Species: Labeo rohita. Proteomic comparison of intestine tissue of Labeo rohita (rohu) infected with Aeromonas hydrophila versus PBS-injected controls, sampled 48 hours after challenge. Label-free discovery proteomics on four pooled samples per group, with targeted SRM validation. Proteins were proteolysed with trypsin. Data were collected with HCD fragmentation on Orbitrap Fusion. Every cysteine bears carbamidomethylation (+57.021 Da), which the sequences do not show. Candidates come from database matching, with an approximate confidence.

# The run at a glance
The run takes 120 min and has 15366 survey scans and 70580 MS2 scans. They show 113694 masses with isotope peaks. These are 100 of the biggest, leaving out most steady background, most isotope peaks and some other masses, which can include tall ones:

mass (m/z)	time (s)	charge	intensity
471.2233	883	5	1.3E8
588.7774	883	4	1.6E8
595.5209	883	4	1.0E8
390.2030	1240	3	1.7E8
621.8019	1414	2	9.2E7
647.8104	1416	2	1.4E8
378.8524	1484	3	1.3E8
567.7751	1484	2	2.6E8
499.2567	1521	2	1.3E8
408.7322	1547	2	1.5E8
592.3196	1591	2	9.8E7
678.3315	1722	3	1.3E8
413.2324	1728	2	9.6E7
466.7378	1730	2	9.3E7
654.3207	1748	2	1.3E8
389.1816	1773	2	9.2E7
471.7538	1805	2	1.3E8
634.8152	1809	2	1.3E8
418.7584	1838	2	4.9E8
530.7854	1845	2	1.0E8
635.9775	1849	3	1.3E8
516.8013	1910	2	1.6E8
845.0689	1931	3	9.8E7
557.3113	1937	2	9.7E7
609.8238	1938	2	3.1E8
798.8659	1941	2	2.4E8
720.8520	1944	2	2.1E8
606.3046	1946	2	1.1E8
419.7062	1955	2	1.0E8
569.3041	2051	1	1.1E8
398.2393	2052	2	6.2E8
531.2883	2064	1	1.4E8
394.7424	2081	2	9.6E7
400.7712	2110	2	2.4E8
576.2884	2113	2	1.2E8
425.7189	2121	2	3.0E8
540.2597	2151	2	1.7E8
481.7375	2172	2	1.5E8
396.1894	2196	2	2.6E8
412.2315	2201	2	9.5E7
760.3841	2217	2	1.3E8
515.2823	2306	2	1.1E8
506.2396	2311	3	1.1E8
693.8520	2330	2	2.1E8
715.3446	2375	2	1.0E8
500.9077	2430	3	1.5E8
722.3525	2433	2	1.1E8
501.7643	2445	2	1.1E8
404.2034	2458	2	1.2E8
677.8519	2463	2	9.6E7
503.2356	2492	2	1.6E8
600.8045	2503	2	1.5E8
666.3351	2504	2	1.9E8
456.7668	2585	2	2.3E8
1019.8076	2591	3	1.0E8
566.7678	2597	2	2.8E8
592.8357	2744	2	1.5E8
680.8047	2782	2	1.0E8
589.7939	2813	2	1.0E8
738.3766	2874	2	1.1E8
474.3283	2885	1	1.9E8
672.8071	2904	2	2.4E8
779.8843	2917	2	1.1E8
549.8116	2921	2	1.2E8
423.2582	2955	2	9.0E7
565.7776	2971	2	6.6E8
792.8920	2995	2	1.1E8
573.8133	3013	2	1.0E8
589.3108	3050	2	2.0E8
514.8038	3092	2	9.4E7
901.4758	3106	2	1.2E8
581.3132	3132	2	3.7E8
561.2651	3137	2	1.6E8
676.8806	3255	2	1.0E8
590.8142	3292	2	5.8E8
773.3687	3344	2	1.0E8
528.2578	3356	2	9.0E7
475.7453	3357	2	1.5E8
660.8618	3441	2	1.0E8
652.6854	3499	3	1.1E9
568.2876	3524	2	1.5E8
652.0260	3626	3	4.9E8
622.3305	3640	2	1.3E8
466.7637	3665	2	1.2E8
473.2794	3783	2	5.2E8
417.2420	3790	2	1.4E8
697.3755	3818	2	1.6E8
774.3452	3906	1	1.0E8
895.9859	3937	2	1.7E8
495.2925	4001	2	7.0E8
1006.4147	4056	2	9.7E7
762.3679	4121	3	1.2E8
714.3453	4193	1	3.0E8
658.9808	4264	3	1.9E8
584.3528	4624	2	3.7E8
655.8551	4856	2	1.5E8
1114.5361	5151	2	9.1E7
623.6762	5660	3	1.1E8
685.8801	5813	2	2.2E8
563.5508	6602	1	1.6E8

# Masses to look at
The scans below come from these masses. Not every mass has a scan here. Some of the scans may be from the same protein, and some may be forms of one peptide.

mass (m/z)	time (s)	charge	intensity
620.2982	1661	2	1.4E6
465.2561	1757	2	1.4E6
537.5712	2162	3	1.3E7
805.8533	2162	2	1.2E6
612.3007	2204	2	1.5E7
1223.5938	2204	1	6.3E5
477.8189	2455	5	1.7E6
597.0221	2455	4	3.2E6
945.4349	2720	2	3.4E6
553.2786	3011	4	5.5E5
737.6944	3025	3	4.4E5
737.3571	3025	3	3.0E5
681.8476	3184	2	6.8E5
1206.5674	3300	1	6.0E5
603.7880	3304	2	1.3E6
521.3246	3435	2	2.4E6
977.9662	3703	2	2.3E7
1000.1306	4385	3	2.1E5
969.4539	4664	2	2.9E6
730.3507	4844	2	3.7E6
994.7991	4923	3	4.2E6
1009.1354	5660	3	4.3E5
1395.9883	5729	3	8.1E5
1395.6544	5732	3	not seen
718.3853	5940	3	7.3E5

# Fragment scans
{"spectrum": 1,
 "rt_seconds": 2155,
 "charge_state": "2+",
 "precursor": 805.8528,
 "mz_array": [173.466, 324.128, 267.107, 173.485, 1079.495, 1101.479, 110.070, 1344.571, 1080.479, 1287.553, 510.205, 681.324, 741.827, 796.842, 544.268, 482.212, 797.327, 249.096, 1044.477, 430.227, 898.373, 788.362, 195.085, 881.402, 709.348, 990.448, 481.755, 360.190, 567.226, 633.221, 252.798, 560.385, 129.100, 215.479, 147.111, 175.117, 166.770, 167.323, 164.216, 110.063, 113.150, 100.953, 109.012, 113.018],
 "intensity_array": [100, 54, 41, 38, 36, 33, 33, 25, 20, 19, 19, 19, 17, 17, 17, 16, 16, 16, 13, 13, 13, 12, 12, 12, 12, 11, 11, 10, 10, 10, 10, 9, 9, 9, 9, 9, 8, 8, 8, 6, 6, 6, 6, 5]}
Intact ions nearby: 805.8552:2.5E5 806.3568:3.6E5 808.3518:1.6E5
Fragment matches: 147.111: y1 +K, 430.227: y4 +GPE, 544.268: y5 +N, 681.324: y6 +H, 881.402: y8 +AE, 1044.477: y9 +Y, 1101.479: y10 +G, 1287.553: y11 +W, 1344.571: y12 +G, 267.107: b2 +[Acetyl]-SH, 324.128: b3 +G, 510.205: b4 +W, 567.226: b5 +G, 129.100: y1-H2O, 249.096: b2-H2O, 482.212: a4, 796.842: precursor-H2O 2+, 797.327: precursor-NH3 2+, 195.085: internal-HG, 110.070: Imm-H
What it could be:
1. [Acetyl]-SHGWGYAEHNGPEK, 0.99
Source protein: Carbonic anhydrase (H4Q32_019997, A0ABQ8LGS8)

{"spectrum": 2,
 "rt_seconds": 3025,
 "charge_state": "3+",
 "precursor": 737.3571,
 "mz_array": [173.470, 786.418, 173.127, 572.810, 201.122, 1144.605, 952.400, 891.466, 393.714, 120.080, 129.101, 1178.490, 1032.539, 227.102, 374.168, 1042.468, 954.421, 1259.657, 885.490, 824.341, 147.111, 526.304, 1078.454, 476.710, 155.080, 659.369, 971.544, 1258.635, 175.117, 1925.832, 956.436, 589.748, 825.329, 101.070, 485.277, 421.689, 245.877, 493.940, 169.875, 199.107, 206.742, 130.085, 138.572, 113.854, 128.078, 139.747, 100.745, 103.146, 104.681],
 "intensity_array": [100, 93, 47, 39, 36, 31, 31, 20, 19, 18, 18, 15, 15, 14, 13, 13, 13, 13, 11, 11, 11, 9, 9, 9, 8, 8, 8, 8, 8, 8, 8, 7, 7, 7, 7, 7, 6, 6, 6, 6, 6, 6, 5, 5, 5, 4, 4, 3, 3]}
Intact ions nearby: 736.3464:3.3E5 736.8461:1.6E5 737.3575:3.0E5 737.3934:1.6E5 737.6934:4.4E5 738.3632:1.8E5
Fragment matches: 175.117: y1 +R, 526.304: y4 +THL, 786.418: y6 +PY, 393.714: y6 2+, 885.490: y7 +V, 1032.539: y8 +F, 1258.635: y10 +PE, 824.341: b7, 952.400: b8 +Q, 476.710: b8 2+, 1178.490: b10 +PE, 589.748: b10 2+, 374.168: internal-PEF, 101.070: Imm-Q, 120.080: Imm-F
What it could be:
1. VQQHSDEQPEFVPYTHLR, 0.90
Source protein: Hermansky-Pudlak syndrome 4 protein (H4Q32_007089, A0ABQ8MFH4)

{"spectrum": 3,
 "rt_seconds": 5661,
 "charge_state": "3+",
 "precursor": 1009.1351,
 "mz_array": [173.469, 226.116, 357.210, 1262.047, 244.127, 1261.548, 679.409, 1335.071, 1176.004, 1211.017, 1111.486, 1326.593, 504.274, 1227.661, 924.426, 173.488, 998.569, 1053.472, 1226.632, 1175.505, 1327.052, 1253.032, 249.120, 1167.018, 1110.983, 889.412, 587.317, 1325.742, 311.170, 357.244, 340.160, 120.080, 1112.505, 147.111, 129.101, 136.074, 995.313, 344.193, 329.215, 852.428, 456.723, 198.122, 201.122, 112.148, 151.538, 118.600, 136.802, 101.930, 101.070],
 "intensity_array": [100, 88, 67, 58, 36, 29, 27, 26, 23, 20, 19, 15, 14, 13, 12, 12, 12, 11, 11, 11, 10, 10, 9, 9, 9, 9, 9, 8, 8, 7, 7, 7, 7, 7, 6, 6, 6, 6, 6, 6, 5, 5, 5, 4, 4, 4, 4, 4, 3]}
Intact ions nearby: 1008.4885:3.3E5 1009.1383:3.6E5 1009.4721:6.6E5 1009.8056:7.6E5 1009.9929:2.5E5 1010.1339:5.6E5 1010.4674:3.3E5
Fragment matches: 147.111: y1 +K, 357.244: y3 +PL, 679.409: y6 +PPQ, 998.569: y8 +YR, 924.426: y15 2+, 1053.472: y17 2+ +EE, 1110.983: y18 2+ +D, 1175.505: y19 2+ +E, 1211.017: y20 2+ +A, 1261.548: y21 2+ +T, 244.127: b2 +[Carbamyl]-SL, 357.210: b3 +L, 504.274: b4 +F, 1335.071: b22 2+, 129.101: y1-H2O, 1253.032: y21-NH3 2+, 226.116: b2-H2O, 587.317: b5-H2O, 329.215: a3, 249.120: internal-FT, 101.070: Imm-Q, 120.080: Imm-F, 136.074: Imm-Y, 1111.486: y18 2+ 13C, 1176.004: y19 2+ 13C, 1262.047: y21 2+ 13C
What it could be:
1. [Carbamyl]-SLLFTAEDEEACCMVNNYRPPQPLK, 0.90
Source protein: Carbonic anhydrase (H4Q32_019997, A0ABQ8LGS8)

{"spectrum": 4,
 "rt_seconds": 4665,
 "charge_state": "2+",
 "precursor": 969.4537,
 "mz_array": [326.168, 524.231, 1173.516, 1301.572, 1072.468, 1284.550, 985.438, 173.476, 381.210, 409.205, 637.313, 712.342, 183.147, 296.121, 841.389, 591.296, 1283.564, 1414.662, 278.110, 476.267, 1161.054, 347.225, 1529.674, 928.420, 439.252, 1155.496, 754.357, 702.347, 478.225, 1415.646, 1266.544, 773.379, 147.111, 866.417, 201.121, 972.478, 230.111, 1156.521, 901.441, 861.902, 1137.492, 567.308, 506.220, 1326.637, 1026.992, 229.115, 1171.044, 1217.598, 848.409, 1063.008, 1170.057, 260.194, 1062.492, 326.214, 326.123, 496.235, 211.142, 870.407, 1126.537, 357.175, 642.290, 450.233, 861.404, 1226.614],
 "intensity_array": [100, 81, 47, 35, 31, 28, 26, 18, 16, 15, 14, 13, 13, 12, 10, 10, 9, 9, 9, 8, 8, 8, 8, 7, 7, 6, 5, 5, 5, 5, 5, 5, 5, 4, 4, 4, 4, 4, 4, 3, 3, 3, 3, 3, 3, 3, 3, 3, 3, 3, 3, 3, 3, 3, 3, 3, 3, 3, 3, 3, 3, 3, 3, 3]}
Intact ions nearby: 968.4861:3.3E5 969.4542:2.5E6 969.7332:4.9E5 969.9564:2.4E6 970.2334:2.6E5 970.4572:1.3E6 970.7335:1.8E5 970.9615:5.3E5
Fragment matches: 147.111: y1 +K, 260.194: y2 +L, 347.225: y3 +S, 476.267: y4 +E, 591.296: y5 +D, 754.357: y6 +Y, 841.389: y7 +S, 928.420: y8 +S, 985.438: y9 +G, 1072.468: y10 +S, 1173.516: y11 +T, 1301.572: y12 +Q, 1414.662: y13 +I, 1529.674: y14 +D, 870.407: y16 2+ +PI, 296.121: b3 +[Gln->pyro-Glu]-QSP, 409.205: b4 +I, 524.231: b5 +D, 637.313: b6 +I, 866.417: b8 +QT, 1155.496: y11-H2O, 1283.564: y12-H2O, 1284.550: y12-NH3, 642.290: y12-H2O 2+, 861.404: y16-H2O 2+, 861.902: y16-NH3 2+, 278.110: b3-H2O, 506.220: b5-H2O, 848.409: b8-H2O, 381.210: a4, 496.235: a5, 183.147: internal-PI-CO, 201.121: internal-SL, 211.142: internal-PI, 229.115: internal-ID, 230.111: internal-QT, 326.168: internal-PID, 357.175: internal-DIQ, 439.252: internal-PIDI, 567.308: internal-PIDIQ
What it could be:
1. [Gln->pyro-Glu]-QSPIDIQTSGSSYDESLK, 0.99
Source protein: Carbonic anhydrase (H4Q32_019997, A0ABQ8LGS8)

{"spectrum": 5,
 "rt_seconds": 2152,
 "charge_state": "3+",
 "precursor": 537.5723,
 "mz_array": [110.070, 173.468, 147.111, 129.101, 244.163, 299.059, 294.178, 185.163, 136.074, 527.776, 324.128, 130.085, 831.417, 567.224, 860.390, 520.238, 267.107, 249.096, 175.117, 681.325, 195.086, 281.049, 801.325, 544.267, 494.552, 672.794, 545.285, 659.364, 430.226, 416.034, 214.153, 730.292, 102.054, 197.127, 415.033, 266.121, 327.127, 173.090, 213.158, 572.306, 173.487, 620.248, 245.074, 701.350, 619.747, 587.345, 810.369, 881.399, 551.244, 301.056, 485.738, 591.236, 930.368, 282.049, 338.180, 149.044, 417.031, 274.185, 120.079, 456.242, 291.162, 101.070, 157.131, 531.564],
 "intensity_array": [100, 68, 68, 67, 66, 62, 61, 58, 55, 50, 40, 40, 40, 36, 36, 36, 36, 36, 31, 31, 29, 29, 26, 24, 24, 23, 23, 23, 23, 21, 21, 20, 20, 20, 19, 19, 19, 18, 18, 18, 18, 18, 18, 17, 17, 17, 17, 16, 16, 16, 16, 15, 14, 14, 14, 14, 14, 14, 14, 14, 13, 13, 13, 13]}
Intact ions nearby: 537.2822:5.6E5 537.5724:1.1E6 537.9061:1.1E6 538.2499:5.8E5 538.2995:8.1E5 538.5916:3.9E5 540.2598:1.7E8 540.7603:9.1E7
The same neutral mass as scan 1, at another charge and at about the same time. Shared peaks include scan 1's b2, b3, b5, y1, y4, y5, y6 and y8.
Fragment matches: 147.111: y1 +K, 430.226: y4 +GPE, 544.267: y5 +N, 681.325: y6 +H, 810.369: y7 +E, 881.399: y8 +A, 551.244: y10 2+ +GY, 672.794: y12 2+ +GW, 494.552: y13 3+ +H, 267.107: b2 +[Acetyl]-SH, 324.128: b3 +G, 567.224: b5 +WG, 730.292: b6 +Y, 801.325: b7 +A, 930.368: b8 +E, 591.236: b10 2+ +HN, 619.747: b11 2+ +G, 129.101: y1-H2O, 130.085: y1-NH3, 249.096: b2-H2O, 102.054: a1, 531.564: precursor-H2O 3+, 110.070: Imm-H, 136.074: Imm-Y, 620.248: b11 2+ 13C
What it could be:
1. [Acetyl]-SHGWGYAEHNGPEK, 0.99
Source protein: Carbonic anhydrase (H4Q32_019997, A0ABQ8LGS8)

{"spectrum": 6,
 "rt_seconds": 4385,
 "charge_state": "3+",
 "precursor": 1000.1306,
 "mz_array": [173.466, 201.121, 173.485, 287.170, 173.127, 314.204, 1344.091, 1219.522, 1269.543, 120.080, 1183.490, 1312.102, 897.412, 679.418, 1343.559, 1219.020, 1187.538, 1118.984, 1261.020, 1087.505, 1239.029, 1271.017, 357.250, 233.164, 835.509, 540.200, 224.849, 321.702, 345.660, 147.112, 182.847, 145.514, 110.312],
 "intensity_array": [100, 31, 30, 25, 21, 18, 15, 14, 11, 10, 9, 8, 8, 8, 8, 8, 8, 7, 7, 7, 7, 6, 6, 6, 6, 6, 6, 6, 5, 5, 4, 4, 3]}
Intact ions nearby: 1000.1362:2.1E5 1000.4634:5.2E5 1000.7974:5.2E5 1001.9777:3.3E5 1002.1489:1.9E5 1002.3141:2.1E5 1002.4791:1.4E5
Against scan 3, the neutral mass is about 27.01 Da lighter. Shared peaks include scan 3's y1, y3 and y6.
Fragment matches: 147.112: y1 +K, 357.250: y3 +PL, 679.418: y6 +PPQ, 835.509: y7 +R, 1118.984: y18 2+, 1183.490: y19 2+ +E, 1219.020: y20 2+ +A, 1269.543: y21 2+ +T, 201.121: b2 +SL, 314.204: b3 +L, 1261.020: y21-NH3 2+, 173.127: a2, 120.080: Imm-F, 1219.522: y20 2+ 13C
What it could be:
1. SLLFTAEDEEACCM[Oxidation]VNNYRPPQPLK, 0.90
Source protein: Carbonic anhydrase (H4Q32_019997, A0ABQ8LGS8)

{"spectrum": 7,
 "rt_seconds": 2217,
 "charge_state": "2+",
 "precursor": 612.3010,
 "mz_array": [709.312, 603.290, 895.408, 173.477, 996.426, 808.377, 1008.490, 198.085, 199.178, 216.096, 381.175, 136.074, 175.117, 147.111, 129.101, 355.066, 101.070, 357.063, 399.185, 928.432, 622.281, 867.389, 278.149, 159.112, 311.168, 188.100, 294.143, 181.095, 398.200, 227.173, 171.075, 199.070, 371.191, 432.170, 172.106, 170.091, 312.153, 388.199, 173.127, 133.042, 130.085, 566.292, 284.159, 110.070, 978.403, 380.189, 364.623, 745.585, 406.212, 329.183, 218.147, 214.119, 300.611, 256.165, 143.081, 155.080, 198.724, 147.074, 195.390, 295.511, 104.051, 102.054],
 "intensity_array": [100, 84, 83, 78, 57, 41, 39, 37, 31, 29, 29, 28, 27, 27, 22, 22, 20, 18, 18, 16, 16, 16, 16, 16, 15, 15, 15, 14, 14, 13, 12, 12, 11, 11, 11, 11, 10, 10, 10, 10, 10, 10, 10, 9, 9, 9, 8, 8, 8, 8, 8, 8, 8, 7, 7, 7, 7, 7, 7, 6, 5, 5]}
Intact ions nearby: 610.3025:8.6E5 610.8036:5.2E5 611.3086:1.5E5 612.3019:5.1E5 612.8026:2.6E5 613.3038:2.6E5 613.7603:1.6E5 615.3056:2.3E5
Fragment matches: 147.111: y1 +K, 278.149: y2 +M, 406.212: y3 +Q, 622.281: y5 +SE, 709.312: y6 +S, 808.377: y7 +V, 895.408: y8 +S, 1008.490: y9 +I, 216.096: b2 +QS, 329.183: b3 +I, 129.101: y1-H2O, 130.085: y1-NH3, 388.199: y3-H2O, 198.085: b2-H2O, 199.070: b2-NH3, 311.168: b3-H2O, 312.153: b3-NH3, 398.200: b4-H2O, 399.185: b4-NH3, 928.432: b9-H2O, 101.070: a1, 188.100: a2, 603.290: precursor-H2O 2+, 432.170: internal-SSEQ, 102.054: Imm-E, 104.051: Imm-M
What it could be:
1. QSISVSSEQMK, 0.99
Source protein: Carbonic anhydrase (H4Q32_019997, A0ABQ8LGS8)

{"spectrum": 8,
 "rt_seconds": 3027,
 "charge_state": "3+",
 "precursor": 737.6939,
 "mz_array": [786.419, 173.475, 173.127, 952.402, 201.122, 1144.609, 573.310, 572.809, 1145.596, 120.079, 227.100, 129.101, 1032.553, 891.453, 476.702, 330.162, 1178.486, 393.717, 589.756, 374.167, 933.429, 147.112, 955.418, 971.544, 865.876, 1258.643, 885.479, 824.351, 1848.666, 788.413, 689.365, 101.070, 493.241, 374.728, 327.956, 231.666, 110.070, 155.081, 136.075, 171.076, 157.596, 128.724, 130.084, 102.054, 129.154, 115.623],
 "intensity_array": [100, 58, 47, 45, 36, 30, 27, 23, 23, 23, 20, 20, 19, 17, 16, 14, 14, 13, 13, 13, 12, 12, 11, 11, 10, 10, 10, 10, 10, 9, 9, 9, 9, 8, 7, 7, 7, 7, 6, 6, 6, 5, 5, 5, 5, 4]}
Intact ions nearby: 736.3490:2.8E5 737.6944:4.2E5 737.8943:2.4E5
Fragment matches: 689.365: y5, 786.419: y6 +P, 393.717: y6 2+, 885.479: y7 +V, 1032.553: y8 +F, 1258.643: y10 +PE, 493.241: b4, 824.351: b7 +SDE, 952.402: b8 +Q, 476.702: b8 2+, 1178.486: b10 +PE, 589.756: b10 2+, 374.167: internal-PEF, 101.070: Imm-Q, 102.054: Imm-E, 110.070: Imm-H, 120.079: Imm-F, 136.075: Imm-Y
What it could be:
1. VQQHSDEQPEFVPYTHLR at M+1, 0.90
Source protein: Hermansky-Pudlak syndrome 4 protein (H4Q32_007089, A0ABQ8MFH4)

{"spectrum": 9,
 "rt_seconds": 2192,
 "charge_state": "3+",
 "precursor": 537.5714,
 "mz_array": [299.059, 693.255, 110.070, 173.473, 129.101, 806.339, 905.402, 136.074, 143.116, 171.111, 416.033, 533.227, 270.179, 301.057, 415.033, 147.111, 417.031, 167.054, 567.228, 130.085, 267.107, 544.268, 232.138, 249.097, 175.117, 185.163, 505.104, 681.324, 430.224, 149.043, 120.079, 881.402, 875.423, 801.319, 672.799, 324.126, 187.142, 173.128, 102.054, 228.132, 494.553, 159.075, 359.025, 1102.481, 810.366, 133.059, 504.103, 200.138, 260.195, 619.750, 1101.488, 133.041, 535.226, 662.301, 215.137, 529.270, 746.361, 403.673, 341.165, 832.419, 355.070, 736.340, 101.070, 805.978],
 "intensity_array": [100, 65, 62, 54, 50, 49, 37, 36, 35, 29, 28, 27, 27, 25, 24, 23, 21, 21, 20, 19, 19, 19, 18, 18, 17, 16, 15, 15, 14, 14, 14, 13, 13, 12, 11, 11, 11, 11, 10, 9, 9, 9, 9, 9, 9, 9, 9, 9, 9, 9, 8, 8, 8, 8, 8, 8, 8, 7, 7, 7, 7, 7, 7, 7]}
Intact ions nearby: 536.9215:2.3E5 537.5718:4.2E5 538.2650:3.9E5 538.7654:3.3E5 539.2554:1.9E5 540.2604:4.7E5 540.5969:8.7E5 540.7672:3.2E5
Same neutral mass as scan 1, in a different charge state. The peaks in common include scan 1's b3, b5, y1, y4, y5, y6, y8 and y10.
Fragment matches: 147.111: y1 +K, 430.224: y4 +GPE, 544.268: y5 +N, 681.324: y6 +H, 341.165: y6 2+, 810.366: y7 +E, 881.402: y8 +A, 1101.488: y10 +GY, 672.799: y12 2+ +GW, 494.553: y13 3+ +H, 267.107: b2 +[Acetyl]-SH, 324.126: b3 +G, 567.228: b5 +WG, 801.319: b7 +YA, 619.750: b11 2+, 129.101: y1-H2O, 130.085: y1-NH3, 249.097: b2-H2O, 102.054: a1, 110.070: Imm-H, 136.074: Imm-Y
What it could be:
1. [Acetyl]-SHGWGYAEHNGPEK, 0.99
Source protein: Carbonic anhydrase (H4Q32_019997, A0ABQ8LGS8)

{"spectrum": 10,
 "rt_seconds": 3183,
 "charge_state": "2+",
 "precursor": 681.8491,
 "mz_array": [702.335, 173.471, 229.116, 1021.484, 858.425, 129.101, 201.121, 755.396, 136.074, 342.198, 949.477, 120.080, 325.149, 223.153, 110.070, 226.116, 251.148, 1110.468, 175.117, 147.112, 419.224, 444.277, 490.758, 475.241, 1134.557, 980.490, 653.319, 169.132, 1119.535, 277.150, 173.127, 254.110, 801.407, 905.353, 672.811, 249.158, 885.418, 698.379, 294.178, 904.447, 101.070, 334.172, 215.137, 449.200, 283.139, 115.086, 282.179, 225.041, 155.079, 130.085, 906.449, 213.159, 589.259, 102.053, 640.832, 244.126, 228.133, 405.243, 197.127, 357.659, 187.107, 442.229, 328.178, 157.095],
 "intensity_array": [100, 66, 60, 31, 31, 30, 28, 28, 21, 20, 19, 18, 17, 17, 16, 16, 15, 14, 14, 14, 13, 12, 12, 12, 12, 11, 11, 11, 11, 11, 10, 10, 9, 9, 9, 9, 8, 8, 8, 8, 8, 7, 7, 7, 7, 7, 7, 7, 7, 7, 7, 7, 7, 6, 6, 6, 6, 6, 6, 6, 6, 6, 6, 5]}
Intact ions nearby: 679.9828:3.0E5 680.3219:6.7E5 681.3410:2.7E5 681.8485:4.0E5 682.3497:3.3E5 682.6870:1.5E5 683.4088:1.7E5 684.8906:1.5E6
Fragment matches: 147.112: y1 +K, 419.224: y4 +NAS, 702.335: y7 +PAD, 801.407: y8 +V, 858.425: y9 +G, 1021.484: y10 +Y, 1134.557: y11 +I, 229.116: b2 +VE, 342.198: b3 +I, 129.101: y1-H2O, 130.085: y1-NH3, 201.121: a2, 334.172: internal-IYG, 102.053: Imm-E, 136.074: Imm-Y
What it could be:
1. VEIYGVPADNASK, 0.99
Source protein: Phosphoinositide phospholipase C (H4Q32_020206, A0ABQ8LE71)

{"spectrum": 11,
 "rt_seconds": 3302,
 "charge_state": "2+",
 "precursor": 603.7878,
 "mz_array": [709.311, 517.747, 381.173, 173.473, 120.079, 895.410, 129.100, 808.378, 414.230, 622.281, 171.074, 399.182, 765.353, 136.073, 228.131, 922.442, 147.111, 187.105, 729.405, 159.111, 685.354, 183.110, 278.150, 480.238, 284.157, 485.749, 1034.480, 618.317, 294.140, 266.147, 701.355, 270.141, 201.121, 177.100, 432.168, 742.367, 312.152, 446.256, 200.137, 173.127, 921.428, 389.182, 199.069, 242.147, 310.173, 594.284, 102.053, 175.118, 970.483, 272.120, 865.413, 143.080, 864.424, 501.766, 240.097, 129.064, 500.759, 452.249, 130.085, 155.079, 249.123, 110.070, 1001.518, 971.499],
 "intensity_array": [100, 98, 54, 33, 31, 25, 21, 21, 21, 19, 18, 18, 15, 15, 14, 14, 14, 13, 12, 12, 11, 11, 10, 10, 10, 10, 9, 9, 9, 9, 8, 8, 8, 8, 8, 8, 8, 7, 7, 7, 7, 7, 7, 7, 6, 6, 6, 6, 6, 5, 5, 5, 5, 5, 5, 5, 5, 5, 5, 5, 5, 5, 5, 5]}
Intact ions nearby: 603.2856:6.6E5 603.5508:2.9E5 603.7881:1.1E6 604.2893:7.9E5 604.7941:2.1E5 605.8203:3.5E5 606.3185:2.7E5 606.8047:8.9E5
Compared with scan 7, this peptide measures about 17.03 Da lighter. Recurring here: that scan's y1, y2, y5, y6, y7 and y8. Shifted by that mass: scan 7's b2 to 199.069, b3 to 312.152.
Fragment matches: 147.111: y1 +K, 278.150: y2 +M, 622.281: y5 +SEQ, 709.311: y6 +S, 808.378: y7 +V, 895.410: y8 +S, 199.069: b2 +[Gln->pyro-Glu]-QS, 312.152: b3 +I, 399.182: b4 +S, 129.100: y1-H2O, 130.085: y1-NH3, 389.182: y3-NH3, 294.140: b3-H2O, 381.173: b4-H2O, 480.238: b5-H2O, 171.074: a2, 284.157: a3, 432.168: internal-SSEQ, 102.053: Imm-E
What it could be:
1. [Gln->pyro-Glu]-QSISVSSEQMK, 0.99
Source protein: Carbonic anhydrase (H4Q32_019997, A0ABQ8LGS8)

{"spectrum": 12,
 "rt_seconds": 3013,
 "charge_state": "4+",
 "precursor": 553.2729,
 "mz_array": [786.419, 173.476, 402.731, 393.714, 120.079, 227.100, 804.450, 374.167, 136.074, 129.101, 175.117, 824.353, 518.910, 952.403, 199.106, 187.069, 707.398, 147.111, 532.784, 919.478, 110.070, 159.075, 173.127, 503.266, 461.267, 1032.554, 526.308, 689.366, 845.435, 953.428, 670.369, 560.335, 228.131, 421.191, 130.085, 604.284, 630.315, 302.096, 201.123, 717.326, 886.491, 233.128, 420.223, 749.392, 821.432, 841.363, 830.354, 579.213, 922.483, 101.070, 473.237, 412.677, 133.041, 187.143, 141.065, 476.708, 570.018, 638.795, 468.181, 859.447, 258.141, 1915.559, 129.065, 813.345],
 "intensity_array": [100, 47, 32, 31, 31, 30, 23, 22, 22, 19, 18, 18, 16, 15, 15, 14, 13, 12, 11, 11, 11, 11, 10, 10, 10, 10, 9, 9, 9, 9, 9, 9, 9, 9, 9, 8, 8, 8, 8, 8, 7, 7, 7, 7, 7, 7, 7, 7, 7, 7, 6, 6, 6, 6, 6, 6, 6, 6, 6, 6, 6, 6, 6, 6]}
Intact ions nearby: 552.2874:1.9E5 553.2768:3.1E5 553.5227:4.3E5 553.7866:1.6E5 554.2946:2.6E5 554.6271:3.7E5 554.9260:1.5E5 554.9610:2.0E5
Same neutral mass as scan 2, at another charge and at about the same time. Shared peaks include scan 2's b7, b8, b8 2+, y1, y4, y6, y6 2+ and y8.
Fragment matches: 175.117: y1 +R, 526.308: y4 +THL, 689.366: y5 +Y, 786.419: y6 +P, 393.714: y6 2+, 1032.554: y8 +FV, 420.223: y10 3+ +PE, 228.131: b2 +VQ, 824.353: b7, 412.677: b7 2+, 952.403: b8 +Q, 476.708: b8 2+, 953.428: b16-NH3 2+, 374.167: internal-PEF, 468.181: internal-QHSD, 473.237: internal-PEFV, 101.070: Imm-Q, 110.070: Imm-H, 120.079: Imm-F, 136.074: Imm-Y
What it could be:
1. VQQHSDEQPEFVPYTHLR, 0.90
Source protein: Hermansky-Pudlak syndrome 4 protein (H4Q32_007089, A0ABQ8MFH4)

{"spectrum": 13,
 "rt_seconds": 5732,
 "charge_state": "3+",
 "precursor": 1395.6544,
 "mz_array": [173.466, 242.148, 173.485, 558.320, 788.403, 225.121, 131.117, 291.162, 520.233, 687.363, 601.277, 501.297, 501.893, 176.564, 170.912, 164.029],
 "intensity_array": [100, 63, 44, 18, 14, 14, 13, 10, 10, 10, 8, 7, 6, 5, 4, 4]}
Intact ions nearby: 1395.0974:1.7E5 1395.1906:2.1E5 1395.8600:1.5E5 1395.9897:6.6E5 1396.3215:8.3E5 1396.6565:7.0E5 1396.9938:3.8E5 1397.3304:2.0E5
Fragment matches: 291.162: y3 +SGK, 501.297: y5 +PI, 558.320: y6 +G, 687.363: y7 +E, 788.403: y8 +T, 242.148: b2 +LQ, 520.233: b4 +YD, 225.121: b2-NH3, 601.277: internal-PSTSLD
What it could be:
1. LQYDPSTSLDILNN[Deamidated]GHSFQVTFADNDDSSTLTEGPISGK, 0.40
2. LQYDPSTSLDILNNGHSFQVTFADN[Deamidated]DDSSTLTEGPISGK, 0.10
3. LQYDPSTSLDILN[Deamidated]NGHSFQVTFADNDDSSTLTEGPISGK, 0.05
Source protein: Carbonic anhydrase (H4Q32_019997, A0ABQ8LGS8), if the peptide is right

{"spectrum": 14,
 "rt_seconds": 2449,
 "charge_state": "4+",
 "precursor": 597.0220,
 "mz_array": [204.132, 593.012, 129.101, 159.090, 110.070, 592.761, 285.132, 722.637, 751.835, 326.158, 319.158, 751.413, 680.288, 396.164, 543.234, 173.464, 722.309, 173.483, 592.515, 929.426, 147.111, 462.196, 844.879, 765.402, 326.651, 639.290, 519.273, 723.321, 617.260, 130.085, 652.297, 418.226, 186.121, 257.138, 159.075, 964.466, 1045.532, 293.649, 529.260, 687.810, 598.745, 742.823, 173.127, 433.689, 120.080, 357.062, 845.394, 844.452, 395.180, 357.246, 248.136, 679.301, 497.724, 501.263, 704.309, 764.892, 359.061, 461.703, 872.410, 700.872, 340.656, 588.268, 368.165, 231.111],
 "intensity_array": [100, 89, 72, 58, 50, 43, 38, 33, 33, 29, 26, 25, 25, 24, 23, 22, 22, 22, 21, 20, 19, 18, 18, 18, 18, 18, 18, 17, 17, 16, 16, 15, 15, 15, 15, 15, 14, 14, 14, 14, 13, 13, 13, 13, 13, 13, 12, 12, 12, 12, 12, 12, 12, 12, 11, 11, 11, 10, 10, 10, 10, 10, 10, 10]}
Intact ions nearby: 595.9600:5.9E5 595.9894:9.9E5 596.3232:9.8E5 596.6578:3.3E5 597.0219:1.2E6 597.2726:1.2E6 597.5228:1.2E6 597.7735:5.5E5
Fragment matches: 147.111: y1 +K, 204.132: y2 +G, 319.158: y3 +D, 418.226: y4 +V, 519.273: y5 +T, 872.410: y8 +SEH, 929.426: y9 +G, 529.260: y10 2+ +K, 687.810: y13 2+ +SDD, 723.321: y14 2+ +A, 751.835: y15 2+ +G, 844.879: y16 2+ +W, 129.101: y1-H2O, 130.085: y1-NH3, 186.121: y2-H2O, 501.263: y5-H2O, 742.823: y15-H2O 2+, 395.180: b3-H2O, 396.164: b3-NH3, 543.234: b4-NH3, 679.301: b5-H2O, 680.288: b5-NH3, 433.689: b6-NH3 2+, 461.703: b7-H2O 2+, 462.196: b7-NH3 2+, 598.745: b10-NH3 2+, 248.136: a2, 592.515: precursor-H2O 4+, 592.761: precursor-NH3 4+, 159.075: internal-AS, 257.138: internal-FH-CO, 285.132: internal-FH, 110.070: Imm-H, 120.080: Imm-F, 159.090: Imm-W, 593.012: precursor-NH3 4+ 13C
What it could be:
1. QFHFHWGASDDKGSEHTVDGK, 0.99
Source protein: Carbonic anhydrase (H4Q32_019997, A0ABQ8LGS8)

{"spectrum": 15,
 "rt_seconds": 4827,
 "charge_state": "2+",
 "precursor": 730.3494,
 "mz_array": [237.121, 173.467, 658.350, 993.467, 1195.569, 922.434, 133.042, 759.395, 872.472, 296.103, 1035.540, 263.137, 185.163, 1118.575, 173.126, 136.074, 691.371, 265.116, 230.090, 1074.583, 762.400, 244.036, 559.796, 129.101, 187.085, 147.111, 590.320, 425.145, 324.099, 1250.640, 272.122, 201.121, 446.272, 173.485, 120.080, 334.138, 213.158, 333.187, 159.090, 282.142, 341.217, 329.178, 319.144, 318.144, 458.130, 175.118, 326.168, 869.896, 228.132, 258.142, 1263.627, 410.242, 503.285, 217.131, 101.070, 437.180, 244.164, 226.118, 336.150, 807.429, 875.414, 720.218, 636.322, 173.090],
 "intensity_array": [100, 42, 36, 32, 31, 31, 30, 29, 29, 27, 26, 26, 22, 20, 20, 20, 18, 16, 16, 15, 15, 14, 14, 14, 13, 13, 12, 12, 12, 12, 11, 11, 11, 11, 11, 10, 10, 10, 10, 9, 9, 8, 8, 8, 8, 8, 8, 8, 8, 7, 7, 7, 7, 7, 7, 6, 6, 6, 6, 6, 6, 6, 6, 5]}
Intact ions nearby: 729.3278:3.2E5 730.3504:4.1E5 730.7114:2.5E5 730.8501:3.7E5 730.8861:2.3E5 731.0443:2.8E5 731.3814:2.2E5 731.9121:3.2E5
Fragment matches: 147.111: y1 +K, 333.187: y2 +W, 446.272: y3 +L, 658.350: y5 +PD, 759.395: y6 +T, 872.472: y7 +L, 1035.540: y8 +Y, 1195.569: y9 +C, 265.116: b2 +TY, 425.145: b3 +C, 129.101: y1-H2O, 237.121: a2, 326.168: internal-PDL, 437.180: internal-CYL, 133.042: Imm-C(cam), 136.074: Imm-Y, 159.090: Imm-W
What it could be:
1. TYCYLTPDLWK, 0.99
Source protein: Small ribosomal subunit protein uS5 (H4Q32_010473, A0ABQ8MUR3)

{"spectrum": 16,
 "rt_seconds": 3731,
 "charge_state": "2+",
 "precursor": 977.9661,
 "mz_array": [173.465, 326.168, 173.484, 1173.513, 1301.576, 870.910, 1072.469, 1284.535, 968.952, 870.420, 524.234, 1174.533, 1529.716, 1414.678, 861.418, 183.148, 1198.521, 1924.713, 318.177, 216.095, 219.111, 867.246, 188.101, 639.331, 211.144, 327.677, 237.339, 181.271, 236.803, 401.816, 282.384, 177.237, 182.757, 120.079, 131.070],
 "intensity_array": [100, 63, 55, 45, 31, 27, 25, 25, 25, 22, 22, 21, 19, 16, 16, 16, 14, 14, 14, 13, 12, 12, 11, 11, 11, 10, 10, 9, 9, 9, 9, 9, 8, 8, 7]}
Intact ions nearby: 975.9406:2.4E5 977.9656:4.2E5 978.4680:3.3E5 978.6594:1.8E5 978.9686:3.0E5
Against scan 4, this peptide measures about 17.02 Da heavier. The peaks in common include that scan's y10, y11, y12, y13 and y16 2+.
Fragment matches: 1072.469: y10, 1173.513: y11 +T, 1301.576: y12 +Q, 1414.678: y13 +I, 1529.716: y14 +D, 870.420: y16 2+ +PI, 216.095: b2 +QS, 1284.535: y12-NH3, 861.418: y16-H2O 2+, 524.234: b5-NH3, 188.101: a2, 968.952: precursor-H2O 2+, 326.168: internal-PID
What it could be:
1. QSPIDIQTSGSSYDESLK, 0.90
Source protein: Carbonic anhydrase (H4Q32_019997, A0ABQ8LGS8)

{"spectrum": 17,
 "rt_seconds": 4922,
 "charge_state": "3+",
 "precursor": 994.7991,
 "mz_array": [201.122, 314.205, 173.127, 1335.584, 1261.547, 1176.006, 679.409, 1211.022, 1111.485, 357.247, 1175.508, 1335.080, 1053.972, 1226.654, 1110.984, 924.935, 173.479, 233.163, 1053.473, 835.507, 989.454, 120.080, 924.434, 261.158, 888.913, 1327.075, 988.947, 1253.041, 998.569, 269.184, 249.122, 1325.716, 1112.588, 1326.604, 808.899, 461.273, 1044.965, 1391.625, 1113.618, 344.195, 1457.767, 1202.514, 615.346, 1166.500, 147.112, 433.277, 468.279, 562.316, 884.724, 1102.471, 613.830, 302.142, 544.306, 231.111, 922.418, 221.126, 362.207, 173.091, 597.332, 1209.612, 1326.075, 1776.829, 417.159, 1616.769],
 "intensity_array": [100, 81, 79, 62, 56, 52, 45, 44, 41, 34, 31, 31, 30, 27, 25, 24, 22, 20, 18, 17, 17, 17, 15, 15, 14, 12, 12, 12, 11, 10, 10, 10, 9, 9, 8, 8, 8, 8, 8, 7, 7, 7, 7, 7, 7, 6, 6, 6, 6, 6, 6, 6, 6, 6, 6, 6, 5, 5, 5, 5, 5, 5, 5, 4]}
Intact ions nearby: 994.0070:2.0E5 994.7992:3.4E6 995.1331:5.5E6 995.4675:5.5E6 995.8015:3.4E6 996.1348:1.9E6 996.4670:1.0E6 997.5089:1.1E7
Relative to scan 6, this peptide measures about 15.99 Da lighter. Recurring here: that scan's b2, b3, y1, y3, y6 and y7. Shifted by that mass, divided by the ion's charge: that scan's y18 2+ to 1110.984, y19 2+ to 1175.508, y20 2+ to 1211.022, y21 2+ to 1261.547.
Fragment matches: 147.112: y1 +K, 357.247: y3 +PL, 679.409: y6 +PPQ, 835.507: y7 +R, 998.569: y8 +Y, 1226.654: y10 +NN, 613.830: y10 2+, 1325.716: y11 +V, 808.899: y13 2+ +CM, 1776.829: y14 +C, 888.913: y14 2+, 924.434: y15 2+ +A, 988.947: y16 2+ +E, 1053.473: y17 2+ +E, 1110.984: y18 2+ +D, 1175.508: y19 2+ +E, 1211.022: y20 2+ +A, 1261.547: y21 2+ +T, 1335.080: y22 2+ +F, 1391.625: y23 2+ +L, 201.122: b2 +SL, 314.205: b3 +L, 461.273: b4 +F, 562.316: b5 +T, 468.279: y4-NH3, 1044.965: y17-NH3 2+, 1102.471: y18-NH3 2+, 1166.500: y19-H2O 2+, 1202.514: y20-NH3 2+, 1253.041: y21-NH3 2+, 1326.075: y22-H2O 2+, 544.306: b5-H2O, 615.346: b6-H2O, 173.127: a2, 433.277: a4, 173.091: internal-TA, 221.126: internal-FT-CO, 231.111: internal-FT-H2O, 233.163: internal-LF-CO, 249.122: internal-FT, 261.158: internal-LF, 344.195: internal-LFT-H2O, 362.207: internal-LFT, 417.159: internal-TAED, 120.080: Imm-F, 924.935: y15 2+ 13C, 989.454: y16 2+ 13C, 1053.972: y17 2+ 13C, 1111.485: y18 2+ 13C, 1176.006: y19 2+ 13C, 1335.584: y22 2+ 13C
What it could be:
1. SLLFTAEDEEACCMVNNYRPPQPLK, 0.99
Source protein: Carbonic anhydrase (H4Q32_019997, A0ABQ8LGS8)

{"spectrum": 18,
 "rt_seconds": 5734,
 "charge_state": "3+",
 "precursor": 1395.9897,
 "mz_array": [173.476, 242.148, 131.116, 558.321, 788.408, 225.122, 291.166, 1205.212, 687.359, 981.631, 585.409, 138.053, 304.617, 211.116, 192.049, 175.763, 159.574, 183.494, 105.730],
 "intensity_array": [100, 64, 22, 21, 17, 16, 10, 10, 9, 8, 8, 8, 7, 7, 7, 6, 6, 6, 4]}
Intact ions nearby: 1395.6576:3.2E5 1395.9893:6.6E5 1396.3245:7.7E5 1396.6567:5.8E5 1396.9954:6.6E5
Fragment matches: 291.166: y3 +SGK, 558.321: y6 +GPI, 687.359: y7 +E, 788.408: y8 +T, 242.148: b2 +LQ, 225.122: b2-NH3
What it could be:
1. LQYDPSTSLDILNN[Deamidated]GHSFQVTFADNDDSSTLTEGPISGK at M+1, 0.40
2. LQYDPSTSLDILNNGHSFQVTFADN[Deamidated]DDSSTLTEGPISGK at M+1, 0.05
3. LQYDPSTSLDILN[Deamidated]NGHSFQVTFADNDDSSTLTEGPISGK at M+1, 0.05
Source protein: Carbonic anhydrase (H4Q32_019997, A0ABQ8LGS8), if the peptide is right

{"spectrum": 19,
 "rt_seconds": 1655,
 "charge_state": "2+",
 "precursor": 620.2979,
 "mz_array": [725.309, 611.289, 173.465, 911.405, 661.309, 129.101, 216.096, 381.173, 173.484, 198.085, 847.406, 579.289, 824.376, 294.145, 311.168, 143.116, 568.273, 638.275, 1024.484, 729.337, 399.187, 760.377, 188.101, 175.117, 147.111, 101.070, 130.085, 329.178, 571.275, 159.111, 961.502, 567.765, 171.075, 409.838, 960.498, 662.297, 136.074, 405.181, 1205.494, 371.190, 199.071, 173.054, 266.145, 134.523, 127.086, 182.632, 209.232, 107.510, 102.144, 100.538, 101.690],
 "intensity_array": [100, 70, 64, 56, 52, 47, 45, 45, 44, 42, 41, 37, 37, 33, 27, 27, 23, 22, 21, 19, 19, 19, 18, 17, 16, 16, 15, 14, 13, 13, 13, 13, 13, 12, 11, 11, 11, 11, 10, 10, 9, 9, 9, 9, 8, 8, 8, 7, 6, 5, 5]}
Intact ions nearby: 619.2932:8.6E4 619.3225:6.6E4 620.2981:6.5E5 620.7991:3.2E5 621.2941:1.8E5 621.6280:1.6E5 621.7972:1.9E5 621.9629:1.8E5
Relative to scan 7, this peptide measures about 15.99 Da heavier. The peaks in common include scan 7's b2, b3 and y1. Shifted by that mass: scan 7's y2 to 294.145, y5 to 638.275, y6 to 725.309, y7 to 824.376, y8 to 911.405.
Fragment matches: 147.111: y1 +K, 294.145: y2 +M[Oxidation], 638.275: y5 +SEQ, 725.309: y6 +S, 824.376: y7 +V, 911.405: y8 +S, 1024.484: y9 +I, 216.096: b2 +QS, 329.178: b3 +I, 129.101: y1-H2O, 130.085: y1-NH3, 661.309: y6-CH4SO, 760.377: y7-CH4SO, 847.406: y8-CH4SO, 198.085: b2-H2O, 199.071: b2-NH3, 311.168: b3-H2O, 399.187: b4-NH3, 101.070: a1, 188.101: a2, 611.289: precursor-H2O 2+
What it could be:
1. QSISVSSEQM[Oxidation]K, 0.99
Source protein: Carbonic anhydrase (H4Q32_019997, A0ABQ8LGS8)

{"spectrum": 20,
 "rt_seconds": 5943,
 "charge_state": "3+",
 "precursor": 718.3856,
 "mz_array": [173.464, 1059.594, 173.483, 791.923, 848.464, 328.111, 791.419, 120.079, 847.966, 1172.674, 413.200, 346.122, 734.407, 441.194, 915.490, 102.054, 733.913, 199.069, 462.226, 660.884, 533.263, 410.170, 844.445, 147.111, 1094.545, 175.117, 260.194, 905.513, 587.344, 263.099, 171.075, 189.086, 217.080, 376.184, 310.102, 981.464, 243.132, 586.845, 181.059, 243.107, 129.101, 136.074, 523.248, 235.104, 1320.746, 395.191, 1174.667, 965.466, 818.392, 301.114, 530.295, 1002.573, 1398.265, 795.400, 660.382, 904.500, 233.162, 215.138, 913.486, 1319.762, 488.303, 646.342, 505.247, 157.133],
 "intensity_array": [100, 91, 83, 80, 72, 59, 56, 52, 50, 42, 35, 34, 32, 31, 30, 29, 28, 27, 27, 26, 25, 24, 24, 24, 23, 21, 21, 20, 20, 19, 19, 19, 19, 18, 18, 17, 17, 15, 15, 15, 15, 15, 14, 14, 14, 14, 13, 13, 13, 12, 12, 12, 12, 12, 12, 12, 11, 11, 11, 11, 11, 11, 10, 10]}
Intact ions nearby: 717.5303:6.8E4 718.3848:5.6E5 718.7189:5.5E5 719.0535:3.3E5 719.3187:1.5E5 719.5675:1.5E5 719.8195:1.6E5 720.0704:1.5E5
Fragment matches: 147.111: y1 +K, 260.194: y2 +L, 488.303: y4 +EV, 1002.573: y9, 1059.594: y10 +G, 530.295: y10 2+, 1172.674: y11 +L, 586.845: y11 2+, 1319.762: y12 +F, 660.382: y12 2+, 733.913: y13 2+ +F, 791.419: y14 2+ +D, 847.966: y15 2+ +I, 904.500: y16 2+ +I, 217.080: b2 +ES, 346.122: b3 +E, 981.464: b8, 1094.545: b9 +L, 129.101: y1-H2O, 199.069: b2-H2O, 328.111: b3-H2O, 441.194: b4-H2O, 102.054: a1, 189.086: a2, 215.138: internal-EI-CO, 235.104: internal-DF-CO, 243.132: internal-EI, 263.099: internal-DF, 376.184: internal-IDF, 410.170: internal-DFF, 523.248: internal-IDFF, 120.079: Imm-F, 587.344: y11 2+ 13C, 791.923: y14 2+ 13C, 848.464: y15 2+ 13C
What it could be:
1. ESEIIDFFLGSALKDEVLK, 0.99
Source protein: Small ribosomal subunit protein uS5 (H4Q32_010473, A0ABQ8MUR3)

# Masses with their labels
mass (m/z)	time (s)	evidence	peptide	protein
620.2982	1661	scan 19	QSISVSSEQM[Oxidation]K	Carbonic anhydrase (A0ABQ8LGS8)
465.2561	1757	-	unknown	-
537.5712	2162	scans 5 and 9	[Acetyl]-SHGWGYAEHNGPEK	Carbonic anhydrase (A0ABQ8LGS8)
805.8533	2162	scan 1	[Acetyl]-SHGWGYAEHNGPEK	Carbonic anhydrase (A0ABQ8LGS8)
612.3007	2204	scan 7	QSISVSSEQMK	Carbonic anhydrase (A0ABQ8LGS8)
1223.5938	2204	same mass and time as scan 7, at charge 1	QSISVSSEQMK	Carbonic anhydrase (A0ABQ8LGS8)
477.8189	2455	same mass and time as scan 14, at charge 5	QFHFHWGASDDKGSEHTVDGK	Carbonic anhydrase (A0ABQ8LGS8)
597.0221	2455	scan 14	QFHFHWGASDDKGSEHTVDGK	Carbonic anhydrase (A0ABQ8LGS8)
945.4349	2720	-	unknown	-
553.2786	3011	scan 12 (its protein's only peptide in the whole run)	VQQHSDEQPEFVPYTHLR	Hermansky-Pudlak syndrome 4 protein (A0ABQ8MFH4) (rests on one peptide)
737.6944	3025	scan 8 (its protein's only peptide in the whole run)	VQQHSDEQPEFVPYTHLR at M+1	Hermansky-Pudlak syndrome 4 protein (A0ABQ8MFH4) (rests on one peptide)
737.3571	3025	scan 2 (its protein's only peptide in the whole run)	VQQHSDEQPEFVPYTHLR	Hermansky-Pudlak syndrome 4 protein (A0ABQ8MFH4) (rests on one peptide)
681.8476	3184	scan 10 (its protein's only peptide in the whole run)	VEIYGVPADNASK	Phosphoinositide phospholipase C (A0ABQ8LE71) (rests on one peptide)
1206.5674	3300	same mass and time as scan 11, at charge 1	[Gln->pyro-Glu]-QSISVSSEQMK	Carbonic anhydrase (A0ABQ8LGS8)
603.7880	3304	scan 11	[Gln->pyro-Glu]-QSISVSSEQMK	Carbonic anhydrase (A0ABQ8LGS8)
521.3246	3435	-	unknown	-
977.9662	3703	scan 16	QSPIDIQTSGSSYDESLK	Carbonic anhydrase (A0ABQ8LGS8)
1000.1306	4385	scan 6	SLLFTAEDEEACCM[Oxidation]VNNYRPPQPLK	Carbonic anhydrase (A0ABQ8LGS8)
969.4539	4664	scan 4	[Gln->pyro-Glu]-QSPIDIQTSGSSYDESLK	Carbonic anhydrase (A0ABQ8LGS8)
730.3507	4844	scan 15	TYCYLTPDLWK	Small ribosomal subunit protein uS5 (A0ABQ8MUR3)
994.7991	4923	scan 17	SLLFTAEDEEACCMVNNYRPPQPLK	Carbonic anhydrase (A0ABQ8LGS8)
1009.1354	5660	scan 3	[Carbamyl]-SLLFTAEDEEACCMVNNYRPPQPLK	Carbonic anhydrase (A0ABQ8LGS8)
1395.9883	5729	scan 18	LQYDPSTSLDILNN[Deamidated]GHSFQVTFADNDDSSTLTEGPISGK at M+1 (only a guess)	Carbonic anhydrase (A0ABQ8LGS8), if the peptide is right
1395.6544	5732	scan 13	LQYDPSTSLDILNN[Deamidated]GHSFQVTFADNDDSSTLTEGPISGK (only a guess)	Carbonic anhydrase (A0ABQ8LGS8), if the peptide is right
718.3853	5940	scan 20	ESEIIDFFLGSALKDEVLK	Small ribosomal subunit protein uS5 (A0ABQ8MUR3)

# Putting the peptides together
- Scans 1, 3, 4, 5, 6, 7, 9, 11, 14, 16, 17 and 19: 5 peptides of Carbonic anhydrase (H4Q32_019997, A0ABQ8LGS8). These scans cover residues 2-15, 28-45, 92-112, 192-202 and 206-230 of its 297 residues. Scans 13 and 18 may belong here too.
- Scans 15 and 20: 2 peptides of Small ribosomal subunit protein uS5 (H4Q32_010473, A0ABQ8MUR3). These scans cover residues 241-259 and 398-408 of its 445 residues.